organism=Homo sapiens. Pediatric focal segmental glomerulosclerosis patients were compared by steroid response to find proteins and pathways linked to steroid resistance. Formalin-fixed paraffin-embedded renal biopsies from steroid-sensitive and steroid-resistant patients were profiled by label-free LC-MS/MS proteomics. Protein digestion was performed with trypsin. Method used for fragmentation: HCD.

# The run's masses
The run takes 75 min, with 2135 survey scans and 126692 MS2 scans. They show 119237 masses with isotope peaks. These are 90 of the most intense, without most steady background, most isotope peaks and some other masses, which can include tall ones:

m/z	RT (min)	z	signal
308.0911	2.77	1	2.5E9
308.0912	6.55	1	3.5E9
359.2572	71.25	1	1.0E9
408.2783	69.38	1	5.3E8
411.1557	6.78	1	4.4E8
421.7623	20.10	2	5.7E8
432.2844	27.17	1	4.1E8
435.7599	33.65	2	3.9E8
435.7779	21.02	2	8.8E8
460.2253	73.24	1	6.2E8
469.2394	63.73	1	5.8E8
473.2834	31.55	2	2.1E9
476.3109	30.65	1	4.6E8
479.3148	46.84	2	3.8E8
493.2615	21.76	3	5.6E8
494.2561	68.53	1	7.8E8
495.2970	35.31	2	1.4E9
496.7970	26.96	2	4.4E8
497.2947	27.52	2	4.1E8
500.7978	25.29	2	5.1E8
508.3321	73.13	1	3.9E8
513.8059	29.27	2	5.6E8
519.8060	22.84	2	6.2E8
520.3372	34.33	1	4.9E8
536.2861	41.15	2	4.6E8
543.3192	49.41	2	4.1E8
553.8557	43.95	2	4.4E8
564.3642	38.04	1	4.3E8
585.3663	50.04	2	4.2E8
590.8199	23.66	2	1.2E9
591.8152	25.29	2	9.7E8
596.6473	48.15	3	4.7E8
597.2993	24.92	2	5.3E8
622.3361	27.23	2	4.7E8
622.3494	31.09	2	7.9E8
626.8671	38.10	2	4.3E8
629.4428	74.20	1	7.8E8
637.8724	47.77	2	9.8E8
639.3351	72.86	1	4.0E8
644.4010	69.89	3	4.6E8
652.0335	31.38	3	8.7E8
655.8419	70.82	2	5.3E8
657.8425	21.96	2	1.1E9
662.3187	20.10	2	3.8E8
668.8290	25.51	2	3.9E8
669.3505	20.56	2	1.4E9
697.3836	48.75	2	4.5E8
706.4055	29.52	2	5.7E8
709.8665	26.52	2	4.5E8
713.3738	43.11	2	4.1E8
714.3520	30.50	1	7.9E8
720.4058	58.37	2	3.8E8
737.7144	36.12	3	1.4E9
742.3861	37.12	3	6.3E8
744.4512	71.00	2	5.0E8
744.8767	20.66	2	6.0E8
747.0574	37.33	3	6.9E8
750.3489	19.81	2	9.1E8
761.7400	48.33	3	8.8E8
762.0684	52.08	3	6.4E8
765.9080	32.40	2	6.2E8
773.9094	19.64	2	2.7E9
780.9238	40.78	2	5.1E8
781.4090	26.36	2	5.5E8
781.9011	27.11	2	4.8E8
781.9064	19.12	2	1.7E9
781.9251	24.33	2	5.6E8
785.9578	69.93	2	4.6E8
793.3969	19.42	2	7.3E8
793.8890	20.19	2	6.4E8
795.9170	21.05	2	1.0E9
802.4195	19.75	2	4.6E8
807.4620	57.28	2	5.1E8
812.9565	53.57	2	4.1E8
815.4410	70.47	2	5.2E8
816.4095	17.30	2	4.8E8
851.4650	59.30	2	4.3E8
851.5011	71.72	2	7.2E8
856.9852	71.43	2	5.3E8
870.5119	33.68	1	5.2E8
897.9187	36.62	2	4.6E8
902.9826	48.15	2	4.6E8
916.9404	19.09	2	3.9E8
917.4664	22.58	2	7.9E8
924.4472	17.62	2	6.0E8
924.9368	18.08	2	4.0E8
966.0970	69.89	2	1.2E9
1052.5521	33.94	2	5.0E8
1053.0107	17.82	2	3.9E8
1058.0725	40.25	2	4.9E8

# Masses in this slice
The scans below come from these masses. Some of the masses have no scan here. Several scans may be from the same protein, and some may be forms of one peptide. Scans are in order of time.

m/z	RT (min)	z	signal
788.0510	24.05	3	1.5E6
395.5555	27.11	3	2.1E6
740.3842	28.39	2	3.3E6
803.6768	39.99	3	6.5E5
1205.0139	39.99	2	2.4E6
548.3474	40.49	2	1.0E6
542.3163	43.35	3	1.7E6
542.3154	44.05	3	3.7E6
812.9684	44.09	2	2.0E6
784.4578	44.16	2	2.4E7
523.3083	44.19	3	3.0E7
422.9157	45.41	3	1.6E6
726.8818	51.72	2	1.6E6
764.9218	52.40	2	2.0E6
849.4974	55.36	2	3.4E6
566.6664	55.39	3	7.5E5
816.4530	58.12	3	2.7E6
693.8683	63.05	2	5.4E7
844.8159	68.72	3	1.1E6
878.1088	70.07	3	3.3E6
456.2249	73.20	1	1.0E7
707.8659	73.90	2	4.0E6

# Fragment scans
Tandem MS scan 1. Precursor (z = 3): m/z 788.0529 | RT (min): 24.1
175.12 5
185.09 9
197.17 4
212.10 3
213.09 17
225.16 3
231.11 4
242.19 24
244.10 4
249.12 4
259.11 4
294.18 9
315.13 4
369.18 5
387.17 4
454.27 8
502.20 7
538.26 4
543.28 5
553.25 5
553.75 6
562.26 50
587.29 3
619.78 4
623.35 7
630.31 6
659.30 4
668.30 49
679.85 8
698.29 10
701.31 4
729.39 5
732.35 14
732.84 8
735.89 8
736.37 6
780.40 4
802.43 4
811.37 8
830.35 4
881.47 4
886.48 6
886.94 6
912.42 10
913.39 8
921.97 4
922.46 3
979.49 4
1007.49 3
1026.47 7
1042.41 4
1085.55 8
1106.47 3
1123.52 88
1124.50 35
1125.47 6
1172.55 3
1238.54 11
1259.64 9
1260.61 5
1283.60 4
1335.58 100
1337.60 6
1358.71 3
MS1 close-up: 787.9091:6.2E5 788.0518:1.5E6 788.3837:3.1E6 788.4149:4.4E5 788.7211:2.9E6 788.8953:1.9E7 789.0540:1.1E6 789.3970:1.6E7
Top hit: EFQDAGEQVVSSPADVAEK(+14.02)ADR (0.20); alternatively EFQDAGEQVVSSPADVAE(+14.02)KADR (0.05); alternatively EFQDAGEQVVSSPAD(+14.02)VAEKADR (0.05); alternatively EFQDAGEQVVSSPADVAEKAD(+14.02)R (0.05)
Annotated peaks for the first candidate: 175.12 y1; 249.12 a2; 259.11 b2-H2O; 387.17 b3-H2O; 502.20 b4-H2O; 543.28 y10^2+; 630.31 y12^2+; 679.85 y13^2+; 729.39 y14^2+; 802.43 y7; 921.97 y18^2+; 979.49 y19^2+; 1085.55 y10; 1259.64 y12; 1358.71 y13

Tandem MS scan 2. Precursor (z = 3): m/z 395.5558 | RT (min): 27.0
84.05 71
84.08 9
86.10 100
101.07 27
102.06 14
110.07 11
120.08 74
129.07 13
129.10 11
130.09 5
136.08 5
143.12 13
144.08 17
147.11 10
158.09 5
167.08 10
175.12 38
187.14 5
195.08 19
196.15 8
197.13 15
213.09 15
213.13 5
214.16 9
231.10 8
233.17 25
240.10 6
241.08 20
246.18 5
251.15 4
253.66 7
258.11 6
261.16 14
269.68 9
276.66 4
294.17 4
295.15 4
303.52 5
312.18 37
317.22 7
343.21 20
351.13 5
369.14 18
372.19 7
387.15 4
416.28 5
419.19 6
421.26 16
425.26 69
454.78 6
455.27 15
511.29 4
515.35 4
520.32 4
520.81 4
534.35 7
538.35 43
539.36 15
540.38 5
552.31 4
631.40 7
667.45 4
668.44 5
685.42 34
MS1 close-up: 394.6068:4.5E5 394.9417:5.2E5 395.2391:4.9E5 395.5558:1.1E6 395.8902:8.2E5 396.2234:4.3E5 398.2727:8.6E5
Top hit: EEQIFLLHR (0.99)
Annotated peaks: 84.05 immonium E-H2O; 86.10 immonium L/I; 101.07 immonium Q; 102.06 a1; 110.07 immonium H; 120.08 immonium F; 158.09 y1-NH3; 175.12 y1; 213.13 y3^2+; 231.10 a2; 241.08 b2-H2O; 251.15 int. LH; 261.16 y4-NH3^2+; 269.68 y4^2+; 294.17 y2-H2O; 295.15 y2-NH3; 312.18 y2; 343.21 y5^2+; 369.14 b3-H2O; 387.15 b3; 425.26 y3; 455.27 y7-NH3^2+; 538.35 y4; 685.42 y5

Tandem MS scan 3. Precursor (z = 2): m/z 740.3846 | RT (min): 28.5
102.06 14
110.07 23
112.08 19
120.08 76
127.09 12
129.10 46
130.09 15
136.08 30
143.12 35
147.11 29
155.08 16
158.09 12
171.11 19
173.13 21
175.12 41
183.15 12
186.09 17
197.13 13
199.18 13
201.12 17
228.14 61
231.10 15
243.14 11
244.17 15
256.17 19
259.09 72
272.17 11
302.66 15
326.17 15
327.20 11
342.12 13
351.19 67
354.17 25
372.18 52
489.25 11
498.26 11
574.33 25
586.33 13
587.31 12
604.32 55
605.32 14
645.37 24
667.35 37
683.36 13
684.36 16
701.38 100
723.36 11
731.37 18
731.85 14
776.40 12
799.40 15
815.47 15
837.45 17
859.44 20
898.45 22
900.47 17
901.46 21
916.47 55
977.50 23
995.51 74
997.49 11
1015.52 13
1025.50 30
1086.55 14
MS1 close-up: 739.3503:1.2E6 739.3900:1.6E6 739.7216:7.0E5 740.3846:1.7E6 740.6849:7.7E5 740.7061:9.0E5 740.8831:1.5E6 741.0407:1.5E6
Top hit: unknown

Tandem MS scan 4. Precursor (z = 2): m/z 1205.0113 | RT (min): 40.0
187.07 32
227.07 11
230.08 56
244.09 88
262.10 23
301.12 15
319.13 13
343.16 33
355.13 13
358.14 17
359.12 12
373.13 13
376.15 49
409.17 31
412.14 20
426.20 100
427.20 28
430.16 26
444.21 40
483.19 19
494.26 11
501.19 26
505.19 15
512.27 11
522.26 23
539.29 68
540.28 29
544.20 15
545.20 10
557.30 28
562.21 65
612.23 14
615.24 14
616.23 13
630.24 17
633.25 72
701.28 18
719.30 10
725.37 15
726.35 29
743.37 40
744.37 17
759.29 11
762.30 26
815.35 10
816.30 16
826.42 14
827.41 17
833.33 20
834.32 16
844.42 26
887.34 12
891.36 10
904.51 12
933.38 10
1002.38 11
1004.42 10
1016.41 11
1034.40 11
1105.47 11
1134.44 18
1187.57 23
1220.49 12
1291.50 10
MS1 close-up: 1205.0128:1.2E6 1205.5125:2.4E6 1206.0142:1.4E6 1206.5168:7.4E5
Top hit: DNLTLWTSDTQGDEAEAGEGGEN (0.99)
Annotated peaks: 187.07 int. GE; 230.08 b2; 244.09 y2-H2O; 262.10 y2; 301.12 y3-H2O; 319.13 y3; 343.16 b3; 358.14 y4-H2O; 359.12 y4-NH3; 376.15 y4; 426.20 b4-H2O; 430.16 int. QGDE; 444.21 b4; 505.19 y5; 539.29 b5-H2O; 544.20 y6-H2O; 557.30 b5; 562.21 y6; 615.24 y7-H2O; 616.23 y7-NH3; 633.25 y7; 725.37 b6-H2O; 726.35 b6-NH3; 743.37 b6; 762.30 y8; 816.30 y9-NH3; 826.42 b7-H2O; 833.33 y9; 844.42 b7

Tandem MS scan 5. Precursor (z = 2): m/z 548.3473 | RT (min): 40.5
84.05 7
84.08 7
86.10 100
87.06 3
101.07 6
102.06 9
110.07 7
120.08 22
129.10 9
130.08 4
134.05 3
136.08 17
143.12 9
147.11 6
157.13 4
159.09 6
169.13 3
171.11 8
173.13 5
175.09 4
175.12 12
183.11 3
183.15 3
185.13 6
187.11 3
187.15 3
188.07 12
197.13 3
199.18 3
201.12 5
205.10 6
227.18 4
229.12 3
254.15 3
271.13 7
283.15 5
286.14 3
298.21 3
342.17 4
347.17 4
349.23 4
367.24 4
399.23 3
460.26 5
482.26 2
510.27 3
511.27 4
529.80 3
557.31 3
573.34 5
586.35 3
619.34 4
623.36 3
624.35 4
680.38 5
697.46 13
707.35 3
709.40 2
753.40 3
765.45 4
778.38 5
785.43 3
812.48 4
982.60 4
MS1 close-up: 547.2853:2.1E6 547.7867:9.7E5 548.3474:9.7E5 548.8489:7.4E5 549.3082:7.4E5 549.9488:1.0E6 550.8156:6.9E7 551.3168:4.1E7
Top hit: LGLDPK(+27.99)LLAK (0.70)
Annotated peaks: 84.08 immonium K-NH3; 86.10 immonium L/I; 129.10 y1-H2O; 130.08 y1-NH3; 143.12 a2; 147.11 y1; 171.11 b2; 201.12 y2-NH3; 286.14 int. GLD; 298.21 int. LLA; 349.23 y6^2+; 367.24 int. PK(+27.99)L; 399.23 b4; 482.26 int. LDPK(+27.99); 697.46 y6; 765.45 b7; 982.60 y9

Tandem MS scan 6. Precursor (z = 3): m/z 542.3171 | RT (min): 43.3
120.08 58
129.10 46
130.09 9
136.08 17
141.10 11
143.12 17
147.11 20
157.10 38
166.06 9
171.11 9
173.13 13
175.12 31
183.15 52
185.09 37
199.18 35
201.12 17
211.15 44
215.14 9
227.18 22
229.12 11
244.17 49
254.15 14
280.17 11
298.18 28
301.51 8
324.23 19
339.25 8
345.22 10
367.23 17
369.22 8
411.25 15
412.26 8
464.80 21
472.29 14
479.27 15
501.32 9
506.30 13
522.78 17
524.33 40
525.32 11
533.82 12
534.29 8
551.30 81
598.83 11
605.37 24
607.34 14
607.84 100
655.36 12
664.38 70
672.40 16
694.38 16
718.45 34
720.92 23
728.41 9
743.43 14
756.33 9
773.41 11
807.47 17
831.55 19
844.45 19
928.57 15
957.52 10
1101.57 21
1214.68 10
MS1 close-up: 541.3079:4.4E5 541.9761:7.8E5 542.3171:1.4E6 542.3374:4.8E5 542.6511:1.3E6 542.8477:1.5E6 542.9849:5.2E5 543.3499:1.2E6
Top hit: SPILLGSLAH(+57.02)QIYR (0.70)
Annotated peaks: 136.08 immonium Y; 157.10 a2; 175.12 y1; 185.09 b2; 280.17 b3-H2O; 298.18 b3; 324.23 int. PIL; 411.25 b4; 479.27 y7^2+; 522.78 y8^2+; 551.30 y9^2+; 598.83 y10-H2O^2+; 607.84 y10^2+; 664.38 y11^2+; 720.92 y12^2+; 773.41 y5; 844.45 y6; 957.52 y7; 1101.57 y9; 1214.68 y10

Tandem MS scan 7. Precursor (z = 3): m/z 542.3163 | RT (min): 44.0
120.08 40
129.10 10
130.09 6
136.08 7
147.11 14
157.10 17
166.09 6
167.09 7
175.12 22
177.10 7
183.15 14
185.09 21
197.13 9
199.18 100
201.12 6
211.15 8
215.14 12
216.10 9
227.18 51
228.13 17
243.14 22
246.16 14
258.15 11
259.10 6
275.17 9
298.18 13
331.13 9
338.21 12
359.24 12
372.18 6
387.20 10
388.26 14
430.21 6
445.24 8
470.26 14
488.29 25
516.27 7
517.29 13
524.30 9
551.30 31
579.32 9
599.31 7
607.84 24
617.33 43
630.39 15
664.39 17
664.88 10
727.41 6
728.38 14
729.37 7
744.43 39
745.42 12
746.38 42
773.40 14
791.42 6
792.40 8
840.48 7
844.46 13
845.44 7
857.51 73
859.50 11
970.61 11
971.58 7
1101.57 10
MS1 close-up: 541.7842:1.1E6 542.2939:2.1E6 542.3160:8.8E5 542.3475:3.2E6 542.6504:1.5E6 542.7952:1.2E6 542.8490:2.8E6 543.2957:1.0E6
Top hit: SPILLGSLAH(+57.02)QIYR (0.75)
Annotated peaks: 136.08 immonium Y; 157.10 a2; 175.12 y1; 185.09 b2; 298.18 b3; 387.20 y5^2+; 551.30 y9^2+; 579.32 y4; 599.31 y10-NH3^2+; 607.84 y10^2+; 664.39 y11^2+; 773.40 y5; 844.46 y6; 1101.57 y9

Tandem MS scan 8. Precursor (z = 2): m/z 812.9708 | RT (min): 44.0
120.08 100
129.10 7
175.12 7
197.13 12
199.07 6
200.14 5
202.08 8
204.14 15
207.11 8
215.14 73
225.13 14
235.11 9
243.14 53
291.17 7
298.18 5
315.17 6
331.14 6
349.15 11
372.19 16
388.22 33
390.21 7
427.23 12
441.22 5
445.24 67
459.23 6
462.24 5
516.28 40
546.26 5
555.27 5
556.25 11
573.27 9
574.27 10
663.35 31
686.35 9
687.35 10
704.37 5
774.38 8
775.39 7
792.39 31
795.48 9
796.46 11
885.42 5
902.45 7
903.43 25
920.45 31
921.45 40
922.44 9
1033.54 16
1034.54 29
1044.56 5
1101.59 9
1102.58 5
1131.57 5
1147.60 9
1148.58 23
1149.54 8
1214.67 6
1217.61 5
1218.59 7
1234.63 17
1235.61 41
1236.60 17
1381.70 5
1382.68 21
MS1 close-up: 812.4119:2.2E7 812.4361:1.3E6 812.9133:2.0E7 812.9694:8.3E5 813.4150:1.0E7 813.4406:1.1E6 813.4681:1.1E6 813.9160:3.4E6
Top hit: SPILLGSLAH(+57.02)QIYR (0.35)
Annotated peaks: 175.12 y1; 298.18 b3; 1044.56 y8; 1101.59 y9; 1214.67 y10

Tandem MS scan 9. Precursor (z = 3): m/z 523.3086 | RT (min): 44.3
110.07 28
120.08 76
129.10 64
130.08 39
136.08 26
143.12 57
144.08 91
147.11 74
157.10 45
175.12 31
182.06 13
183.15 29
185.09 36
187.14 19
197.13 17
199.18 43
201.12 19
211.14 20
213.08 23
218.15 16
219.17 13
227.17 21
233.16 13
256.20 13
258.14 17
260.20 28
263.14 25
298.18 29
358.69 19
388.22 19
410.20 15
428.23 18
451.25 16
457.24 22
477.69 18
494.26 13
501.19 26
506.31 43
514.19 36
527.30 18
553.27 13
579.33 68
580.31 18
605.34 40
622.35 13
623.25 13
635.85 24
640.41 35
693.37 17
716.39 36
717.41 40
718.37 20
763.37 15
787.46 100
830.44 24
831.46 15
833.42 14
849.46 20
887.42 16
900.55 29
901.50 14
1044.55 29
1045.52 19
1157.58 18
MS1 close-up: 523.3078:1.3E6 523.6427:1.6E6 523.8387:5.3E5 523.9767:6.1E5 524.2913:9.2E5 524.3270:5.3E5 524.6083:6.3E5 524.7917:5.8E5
Top hit: SPILLGSLAHQIYR (0.99)
Annotated peaks: 110.07 immonium H; 136.08 immonium Y; 157.10 a2; 175.12 y1; 185.09 b2; 298.18 b3; 358.69 y5^2+; 494.26 y8^2+; 579.33 y4; 716.39 y5; 1044.55 y9

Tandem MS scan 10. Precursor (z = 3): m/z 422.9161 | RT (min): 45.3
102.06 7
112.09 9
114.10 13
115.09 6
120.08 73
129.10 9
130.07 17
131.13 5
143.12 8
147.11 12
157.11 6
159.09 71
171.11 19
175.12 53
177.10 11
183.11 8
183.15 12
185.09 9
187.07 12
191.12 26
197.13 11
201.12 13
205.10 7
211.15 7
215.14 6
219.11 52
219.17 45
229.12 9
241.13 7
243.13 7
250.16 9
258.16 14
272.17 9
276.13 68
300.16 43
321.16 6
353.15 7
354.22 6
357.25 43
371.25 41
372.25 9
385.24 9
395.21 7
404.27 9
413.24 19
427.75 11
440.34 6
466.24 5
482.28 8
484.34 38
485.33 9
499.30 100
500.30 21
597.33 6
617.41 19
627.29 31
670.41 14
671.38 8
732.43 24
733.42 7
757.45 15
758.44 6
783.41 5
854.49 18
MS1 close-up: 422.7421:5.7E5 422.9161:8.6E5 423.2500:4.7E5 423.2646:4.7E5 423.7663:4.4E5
Top hit: no reliable match

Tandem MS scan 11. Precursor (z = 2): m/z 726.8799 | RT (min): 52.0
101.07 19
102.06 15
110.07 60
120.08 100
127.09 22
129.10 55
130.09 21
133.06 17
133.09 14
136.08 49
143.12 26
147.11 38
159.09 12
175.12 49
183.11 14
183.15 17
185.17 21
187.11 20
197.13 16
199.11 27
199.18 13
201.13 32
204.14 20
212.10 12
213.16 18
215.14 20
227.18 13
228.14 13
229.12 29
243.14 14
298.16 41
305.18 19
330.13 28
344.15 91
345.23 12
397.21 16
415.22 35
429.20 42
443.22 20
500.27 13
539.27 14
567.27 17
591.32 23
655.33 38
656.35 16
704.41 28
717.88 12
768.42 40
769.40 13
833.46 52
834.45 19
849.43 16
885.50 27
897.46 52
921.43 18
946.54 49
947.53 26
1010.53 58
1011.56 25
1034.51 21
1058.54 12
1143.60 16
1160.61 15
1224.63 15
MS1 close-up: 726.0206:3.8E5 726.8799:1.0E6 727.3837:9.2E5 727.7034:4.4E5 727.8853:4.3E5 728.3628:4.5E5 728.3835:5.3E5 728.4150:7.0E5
Top hit: IDDVLELYM(+15.99)GIR (0.99)
Annotated peaks: 102.06 immonium E; 136.08 immonium Y; 175.12 y1; 201.13 a2; 229.12 b2; 344.15 b3; 345.23 y3; 415.22 a4; 443.22 b4; 655.33 y5; 704.41 y6-CH4SO; 717.88 prec-H2O^2+; 768.42 y6; 833.46 y7-CH4SO; 897.46 y7; 946.54 y8-CH4SO; 1010.53 y8; 1224.63 y10

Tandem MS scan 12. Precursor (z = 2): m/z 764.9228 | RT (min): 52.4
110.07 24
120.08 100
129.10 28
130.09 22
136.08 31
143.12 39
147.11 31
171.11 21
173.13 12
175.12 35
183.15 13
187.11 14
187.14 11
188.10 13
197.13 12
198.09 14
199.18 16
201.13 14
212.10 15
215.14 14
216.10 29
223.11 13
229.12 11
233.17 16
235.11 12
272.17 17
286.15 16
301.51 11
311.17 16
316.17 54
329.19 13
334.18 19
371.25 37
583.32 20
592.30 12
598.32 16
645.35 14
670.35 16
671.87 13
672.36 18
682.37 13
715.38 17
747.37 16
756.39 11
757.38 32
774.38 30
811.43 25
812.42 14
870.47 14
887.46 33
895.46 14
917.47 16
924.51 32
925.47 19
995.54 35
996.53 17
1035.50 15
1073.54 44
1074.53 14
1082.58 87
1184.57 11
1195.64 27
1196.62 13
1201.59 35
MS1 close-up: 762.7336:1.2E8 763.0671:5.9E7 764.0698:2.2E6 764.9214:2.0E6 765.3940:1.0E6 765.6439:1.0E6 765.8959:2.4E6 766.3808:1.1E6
Top hit: VSFLSALEEYTK(+14.02)K (0.60); alternatively VSFLSALEE(+14.02)YTKK (0.25)
Annotated peaks for the first candidate: 120.08 immonium F; 129.10 y1-H2O; 130.09 y1-NH3; 136.08 immonium Y; 147.11 y1; 187.11 b2; 316.17 b3-H2O; 334.18 b3; 671.87 y11^2+; 672.36 y11^2+ 13C; 682.37 y5; 715.38 y12^2+; 811.43 y6; 924.51 y7; 995.54 y8; 1082.58 y9; 1195.64 y10

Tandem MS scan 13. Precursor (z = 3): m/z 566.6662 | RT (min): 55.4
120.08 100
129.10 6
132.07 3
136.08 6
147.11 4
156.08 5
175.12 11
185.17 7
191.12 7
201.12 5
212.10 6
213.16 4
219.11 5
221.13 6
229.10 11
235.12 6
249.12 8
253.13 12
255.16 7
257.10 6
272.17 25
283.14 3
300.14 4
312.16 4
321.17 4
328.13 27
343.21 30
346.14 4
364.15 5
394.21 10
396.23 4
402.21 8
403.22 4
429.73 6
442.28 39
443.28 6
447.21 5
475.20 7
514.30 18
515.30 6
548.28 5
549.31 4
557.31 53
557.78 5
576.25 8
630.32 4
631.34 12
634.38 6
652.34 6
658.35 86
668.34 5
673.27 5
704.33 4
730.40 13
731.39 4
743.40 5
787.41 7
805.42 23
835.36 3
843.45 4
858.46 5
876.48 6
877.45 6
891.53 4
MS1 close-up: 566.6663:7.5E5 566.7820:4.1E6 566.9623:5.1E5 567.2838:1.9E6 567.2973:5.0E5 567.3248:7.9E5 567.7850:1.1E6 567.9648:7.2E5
Top hit: VIAPVDEVQISILSSK (0.90)
Annotated peaks: 129.10 y1-H2O; 147.11 y1; 185.17 a2; 213.16 b2; 321.17 y3; 634.38 y6; 743.40 y14^2+

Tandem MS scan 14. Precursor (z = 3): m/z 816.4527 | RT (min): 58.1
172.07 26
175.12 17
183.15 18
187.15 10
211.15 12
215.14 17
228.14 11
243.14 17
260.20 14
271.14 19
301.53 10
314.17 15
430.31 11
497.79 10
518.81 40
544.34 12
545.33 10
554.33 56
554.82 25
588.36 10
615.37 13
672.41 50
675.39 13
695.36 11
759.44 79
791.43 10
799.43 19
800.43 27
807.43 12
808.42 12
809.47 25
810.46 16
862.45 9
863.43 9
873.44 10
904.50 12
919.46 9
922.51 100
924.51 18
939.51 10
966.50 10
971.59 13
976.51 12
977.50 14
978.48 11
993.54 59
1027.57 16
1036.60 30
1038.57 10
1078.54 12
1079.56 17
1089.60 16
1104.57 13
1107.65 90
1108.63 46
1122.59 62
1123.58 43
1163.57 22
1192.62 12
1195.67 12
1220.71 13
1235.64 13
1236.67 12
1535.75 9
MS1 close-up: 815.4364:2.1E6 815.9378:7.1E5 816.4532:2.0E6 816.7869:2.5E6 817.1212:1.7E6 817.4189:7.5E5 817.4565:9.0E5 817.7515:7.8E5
Top hit: not identified

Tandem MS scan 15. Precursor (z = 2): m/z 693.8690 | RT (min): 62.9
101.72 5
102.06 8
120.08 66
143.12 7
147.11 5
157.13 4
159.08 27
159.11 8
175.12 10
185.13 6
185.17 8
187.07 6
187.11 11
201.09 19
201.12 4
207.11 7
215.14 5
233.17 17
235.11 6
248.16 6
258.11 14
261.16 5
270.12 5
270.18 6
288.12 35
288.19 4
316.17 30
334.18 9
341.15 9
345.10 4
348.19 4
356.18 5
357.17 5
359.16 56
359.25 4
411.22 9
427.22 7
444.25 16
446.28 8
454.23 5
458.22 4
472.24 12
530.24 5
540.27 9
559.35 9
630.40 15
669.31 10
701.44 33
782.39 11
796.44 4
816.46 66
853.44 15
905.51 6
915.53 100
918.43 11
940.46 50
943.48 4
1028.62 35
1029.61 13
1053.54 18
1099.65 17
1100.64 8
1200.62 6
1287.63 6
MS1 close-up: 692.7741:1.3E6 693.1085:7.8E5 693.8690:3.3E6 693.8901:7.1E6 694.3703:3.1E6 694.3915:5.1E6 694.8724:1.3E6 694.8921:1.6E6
Top hit: VSFLSALEEYTK (0.99)
Annotated peaks: 102.06 immonium E; 120.08 immonium F; 147.11 y1; 159.11 a2; 187.11 b2; 248.16 y2; 316.17 b3-H2O; 334.18 b3; 411.22 y3; 427.22 y7^2+; 540.27 y4; 669.31 y5; 782.39 y6; 853.44 y7; 940.46 y8; 1053.54 y9; 1200.62 y10; 1287.63 y11

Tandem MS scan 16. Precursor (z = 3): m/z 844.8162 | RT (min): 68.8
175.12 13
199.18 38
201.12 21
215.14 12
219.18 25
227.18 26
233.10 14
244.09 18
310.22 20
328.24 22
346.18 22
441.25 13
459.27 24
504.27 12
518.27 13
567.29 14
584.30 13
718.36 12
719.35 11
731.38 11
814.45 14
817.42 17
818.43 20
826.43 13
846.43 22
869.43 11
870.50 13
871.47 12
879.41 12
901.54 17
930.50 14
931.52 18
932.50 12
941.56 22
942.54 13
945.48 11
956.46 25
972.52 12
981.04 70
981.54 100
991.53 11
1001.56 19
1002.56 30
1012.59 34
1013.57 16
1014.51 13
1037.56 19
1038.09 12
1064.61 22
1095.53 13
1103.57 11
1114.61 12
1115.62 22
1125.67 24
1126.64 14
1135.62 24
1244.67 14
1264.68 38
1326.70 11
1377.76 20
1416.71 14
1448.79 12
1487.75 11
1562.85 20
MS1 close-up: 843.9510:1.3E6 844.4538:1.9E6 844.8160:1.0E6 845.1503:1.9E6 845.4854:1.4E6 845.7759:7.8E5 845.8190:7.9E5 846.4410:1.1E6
Top hit: IITMLPTSINAIEAYSGANGILK(+14.02)K (0.30)
Annotated peaks: 199.18 a2; 227.18 b2; 310.22 b3-H2O; 441.25 b4-H2O; 459.27 b4; 584.30 int. PTSINA; 901.54 y9; 932.50 y18^2+; 972.52 y19-NH3^2+; 981.04 y19^2+; 981.54 y19^2+ 13C; 1037.56 y20^2+; 1064.61 y10; 1135.62 y11; 1264.68 y12; 1377.76 y13; 1448.79 y14; 1562.85 y15

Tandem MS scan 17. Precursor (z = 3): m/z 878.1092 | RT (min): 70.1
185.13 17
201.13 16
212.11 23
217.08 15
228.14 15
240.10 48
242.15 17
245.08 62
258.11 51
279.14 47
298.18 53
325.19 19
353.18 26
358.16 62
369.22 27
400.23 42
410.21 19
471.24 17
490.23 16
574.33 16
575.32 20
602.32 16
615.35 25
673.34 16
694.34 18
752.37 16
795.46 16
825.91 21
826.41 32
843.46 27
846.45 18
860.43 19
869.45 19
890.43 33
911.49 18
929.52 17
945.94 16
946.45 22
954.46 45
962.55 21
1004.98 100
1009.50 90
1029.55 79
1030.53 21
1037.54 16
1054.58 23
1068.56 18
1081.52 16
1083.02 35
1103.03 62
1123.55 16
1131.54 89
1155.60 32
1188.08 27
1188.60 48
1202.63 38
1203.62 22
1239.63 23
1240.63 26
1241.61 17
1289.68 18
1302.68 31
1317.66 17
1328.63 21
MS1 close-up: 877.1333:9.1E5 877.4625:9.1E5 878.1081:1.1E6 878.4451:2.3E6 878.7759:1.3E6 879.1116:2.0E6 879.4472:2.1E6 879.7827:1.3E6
Top hit: EQLGPVTQEFWDNLEK(+14.02)ETEGLR (0.45); alternatively EQLGPVTQEFWDNLE(+14.02)KETEGLR (0.20); alternatively EQLGPVTQEFWDNLEKE(+14.02)TEGLR (0.20)
Annotated peaks for the first candidate: 240.10 b2-H2O; 258.11 b2; 298.18 int. PVT; 353.18 b3-H2O; 410.21 b4-H2O; 575.32 y5; 752.37 y12^2+; 825.91 y13^2+; 826.41 y13^2+ 13C; 890.43 y14^2+; 945.94 y15-NH3^2+; 946.45 y15-NH3^2+ 13C; 954.46 y15^2+; 1004.98 y16^2+; 1103.03 y18^2+; 1131.54 y19^2+; 1188.08 y20^2+; 1202.63 y10; 1317.66 y11

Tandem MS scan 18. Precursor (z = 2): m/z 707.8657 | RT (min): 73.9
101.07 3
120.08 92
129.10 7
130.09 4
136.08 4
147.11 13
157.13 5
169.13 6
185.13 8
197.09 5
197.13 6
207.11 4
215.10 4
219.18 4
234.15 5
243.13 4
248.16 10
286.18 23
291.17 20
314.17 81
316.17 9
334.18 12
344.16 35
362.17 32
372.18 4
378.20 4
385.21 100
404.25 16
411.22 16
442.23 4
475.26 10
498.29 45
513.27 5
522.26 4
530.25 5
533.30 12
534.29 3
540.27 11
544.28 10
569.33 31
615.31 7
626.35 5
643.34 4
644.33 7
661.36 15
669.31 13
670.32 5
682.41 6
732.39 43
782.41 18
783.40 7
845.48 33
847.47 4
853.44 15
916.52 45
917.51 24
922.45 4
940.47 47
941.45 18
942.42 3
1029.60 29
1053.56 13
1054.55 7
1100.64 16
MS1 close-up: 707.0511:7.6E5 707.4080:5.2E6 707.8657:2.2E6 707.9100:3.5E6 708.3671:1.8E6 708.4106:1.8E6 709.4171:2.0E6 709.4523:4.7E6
Against scan 15, this peptide measures about 27.99 Da heavier. The peaks in common include scan 15's y2, y3, y4, y5, y6, y7, y8 and y9. Shifted by that mass: that scan's b2 to 215.10, b3 to 362.17.
Top hit: (+27.99)-VSFLSALEEYTK (0.85)
Annotated peaks: 120.08 immonium F; 129.10 y1-H2O; 130.09 y1-NH3; 136.08 immonium Y; 147.11 y1; 197.09 b2-H2O; 215.10 b2; 248.16 y2; 314.17 int. ALE; 334.18 a3; 344.16 b3-H2O; 362.17 b3; 372.18 int. LEE; 411.22 y3; 475.26 b4; 522.26 y4-H2O; 540.27 y4; 544.28 b5-H2O; 615.31 b6-H2O; 644.33 y11^2+; 669.31 y5; 782.41 y6; 853.44 y7; 922.45 y8-H2O; 940.47 y8; 1053.56 y9

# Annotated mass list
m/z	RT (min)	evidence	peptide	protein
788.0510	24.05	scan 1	EFQDAGEQVVSSPADVAEK(+14.02)ADR (only a guess)	HIBADH, if the peptide is right
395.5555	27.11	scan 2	EEQIFLLHR	PTH1R
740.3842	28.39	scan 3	no label	-
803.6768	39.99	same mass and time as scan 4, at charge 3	DNLTLWTSDTQGDEAEAGEGGEN	YWHAZ
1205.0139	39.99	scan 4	DNLTLWTSDTQGDEAEAGEGGEN	YWHAZ
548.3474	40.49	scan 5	LGLDPK(+27.99)LLAK (uncertain)	HIBADH, if the peptide is right
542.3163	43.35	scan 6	SPILLGSLAH(+57.02)QIYR (uncertain)	HIBADH, if the peptide is right
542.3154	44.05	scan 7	SPILLGSLAH(+57.02)QIYR (uncertain)	HIBADH, if the peptide is right
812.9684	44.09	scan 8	SPILLGSLAH(+57.02)QIYR (only a guess)	HIBADH, if the peptide is right
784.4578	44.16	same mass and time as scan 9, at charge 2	SPILLGSLAHQIYR	HIBADH
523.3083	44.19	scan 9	SPILLGSLAHQIYR	HIBADH
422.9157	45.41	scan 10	no label	-
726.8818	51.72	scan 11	IDDVLELYM(+15.99)GIR	GIPC2
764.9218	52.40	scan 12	VSFLSALEEYTK(+14.02)K (site uncertain)	APOA1
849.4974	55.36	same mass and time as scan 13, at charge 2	VIAPVDEVQISILSSK	PECAM1
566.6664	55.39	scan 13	VIAPVDEVQISILSSK	PECAM1
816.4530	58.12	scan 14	no label	-
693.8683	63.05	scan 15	VSFLSALEEYTK	APOA1
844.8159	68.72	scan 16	IITMLPTSINAIEAYSGANGILK(+14.02)K (only a guess)	HIBADH, if the peptide is right
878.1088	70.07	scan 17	EQLGPVTQEFWDNLEK(+14.02)ETEGLR (site uncertain)	APOA1
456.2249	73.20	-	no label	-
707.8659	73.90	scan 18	(+27.99)-VSFLSALEEYTK	APOA1

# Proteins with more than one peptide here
- Scans 12, 15, 17 and 18: 3 peptides of Apolipoprotein A-I (APOA1, P02647). These scans cover residues 86-107 and 251-263 of its 267 residues.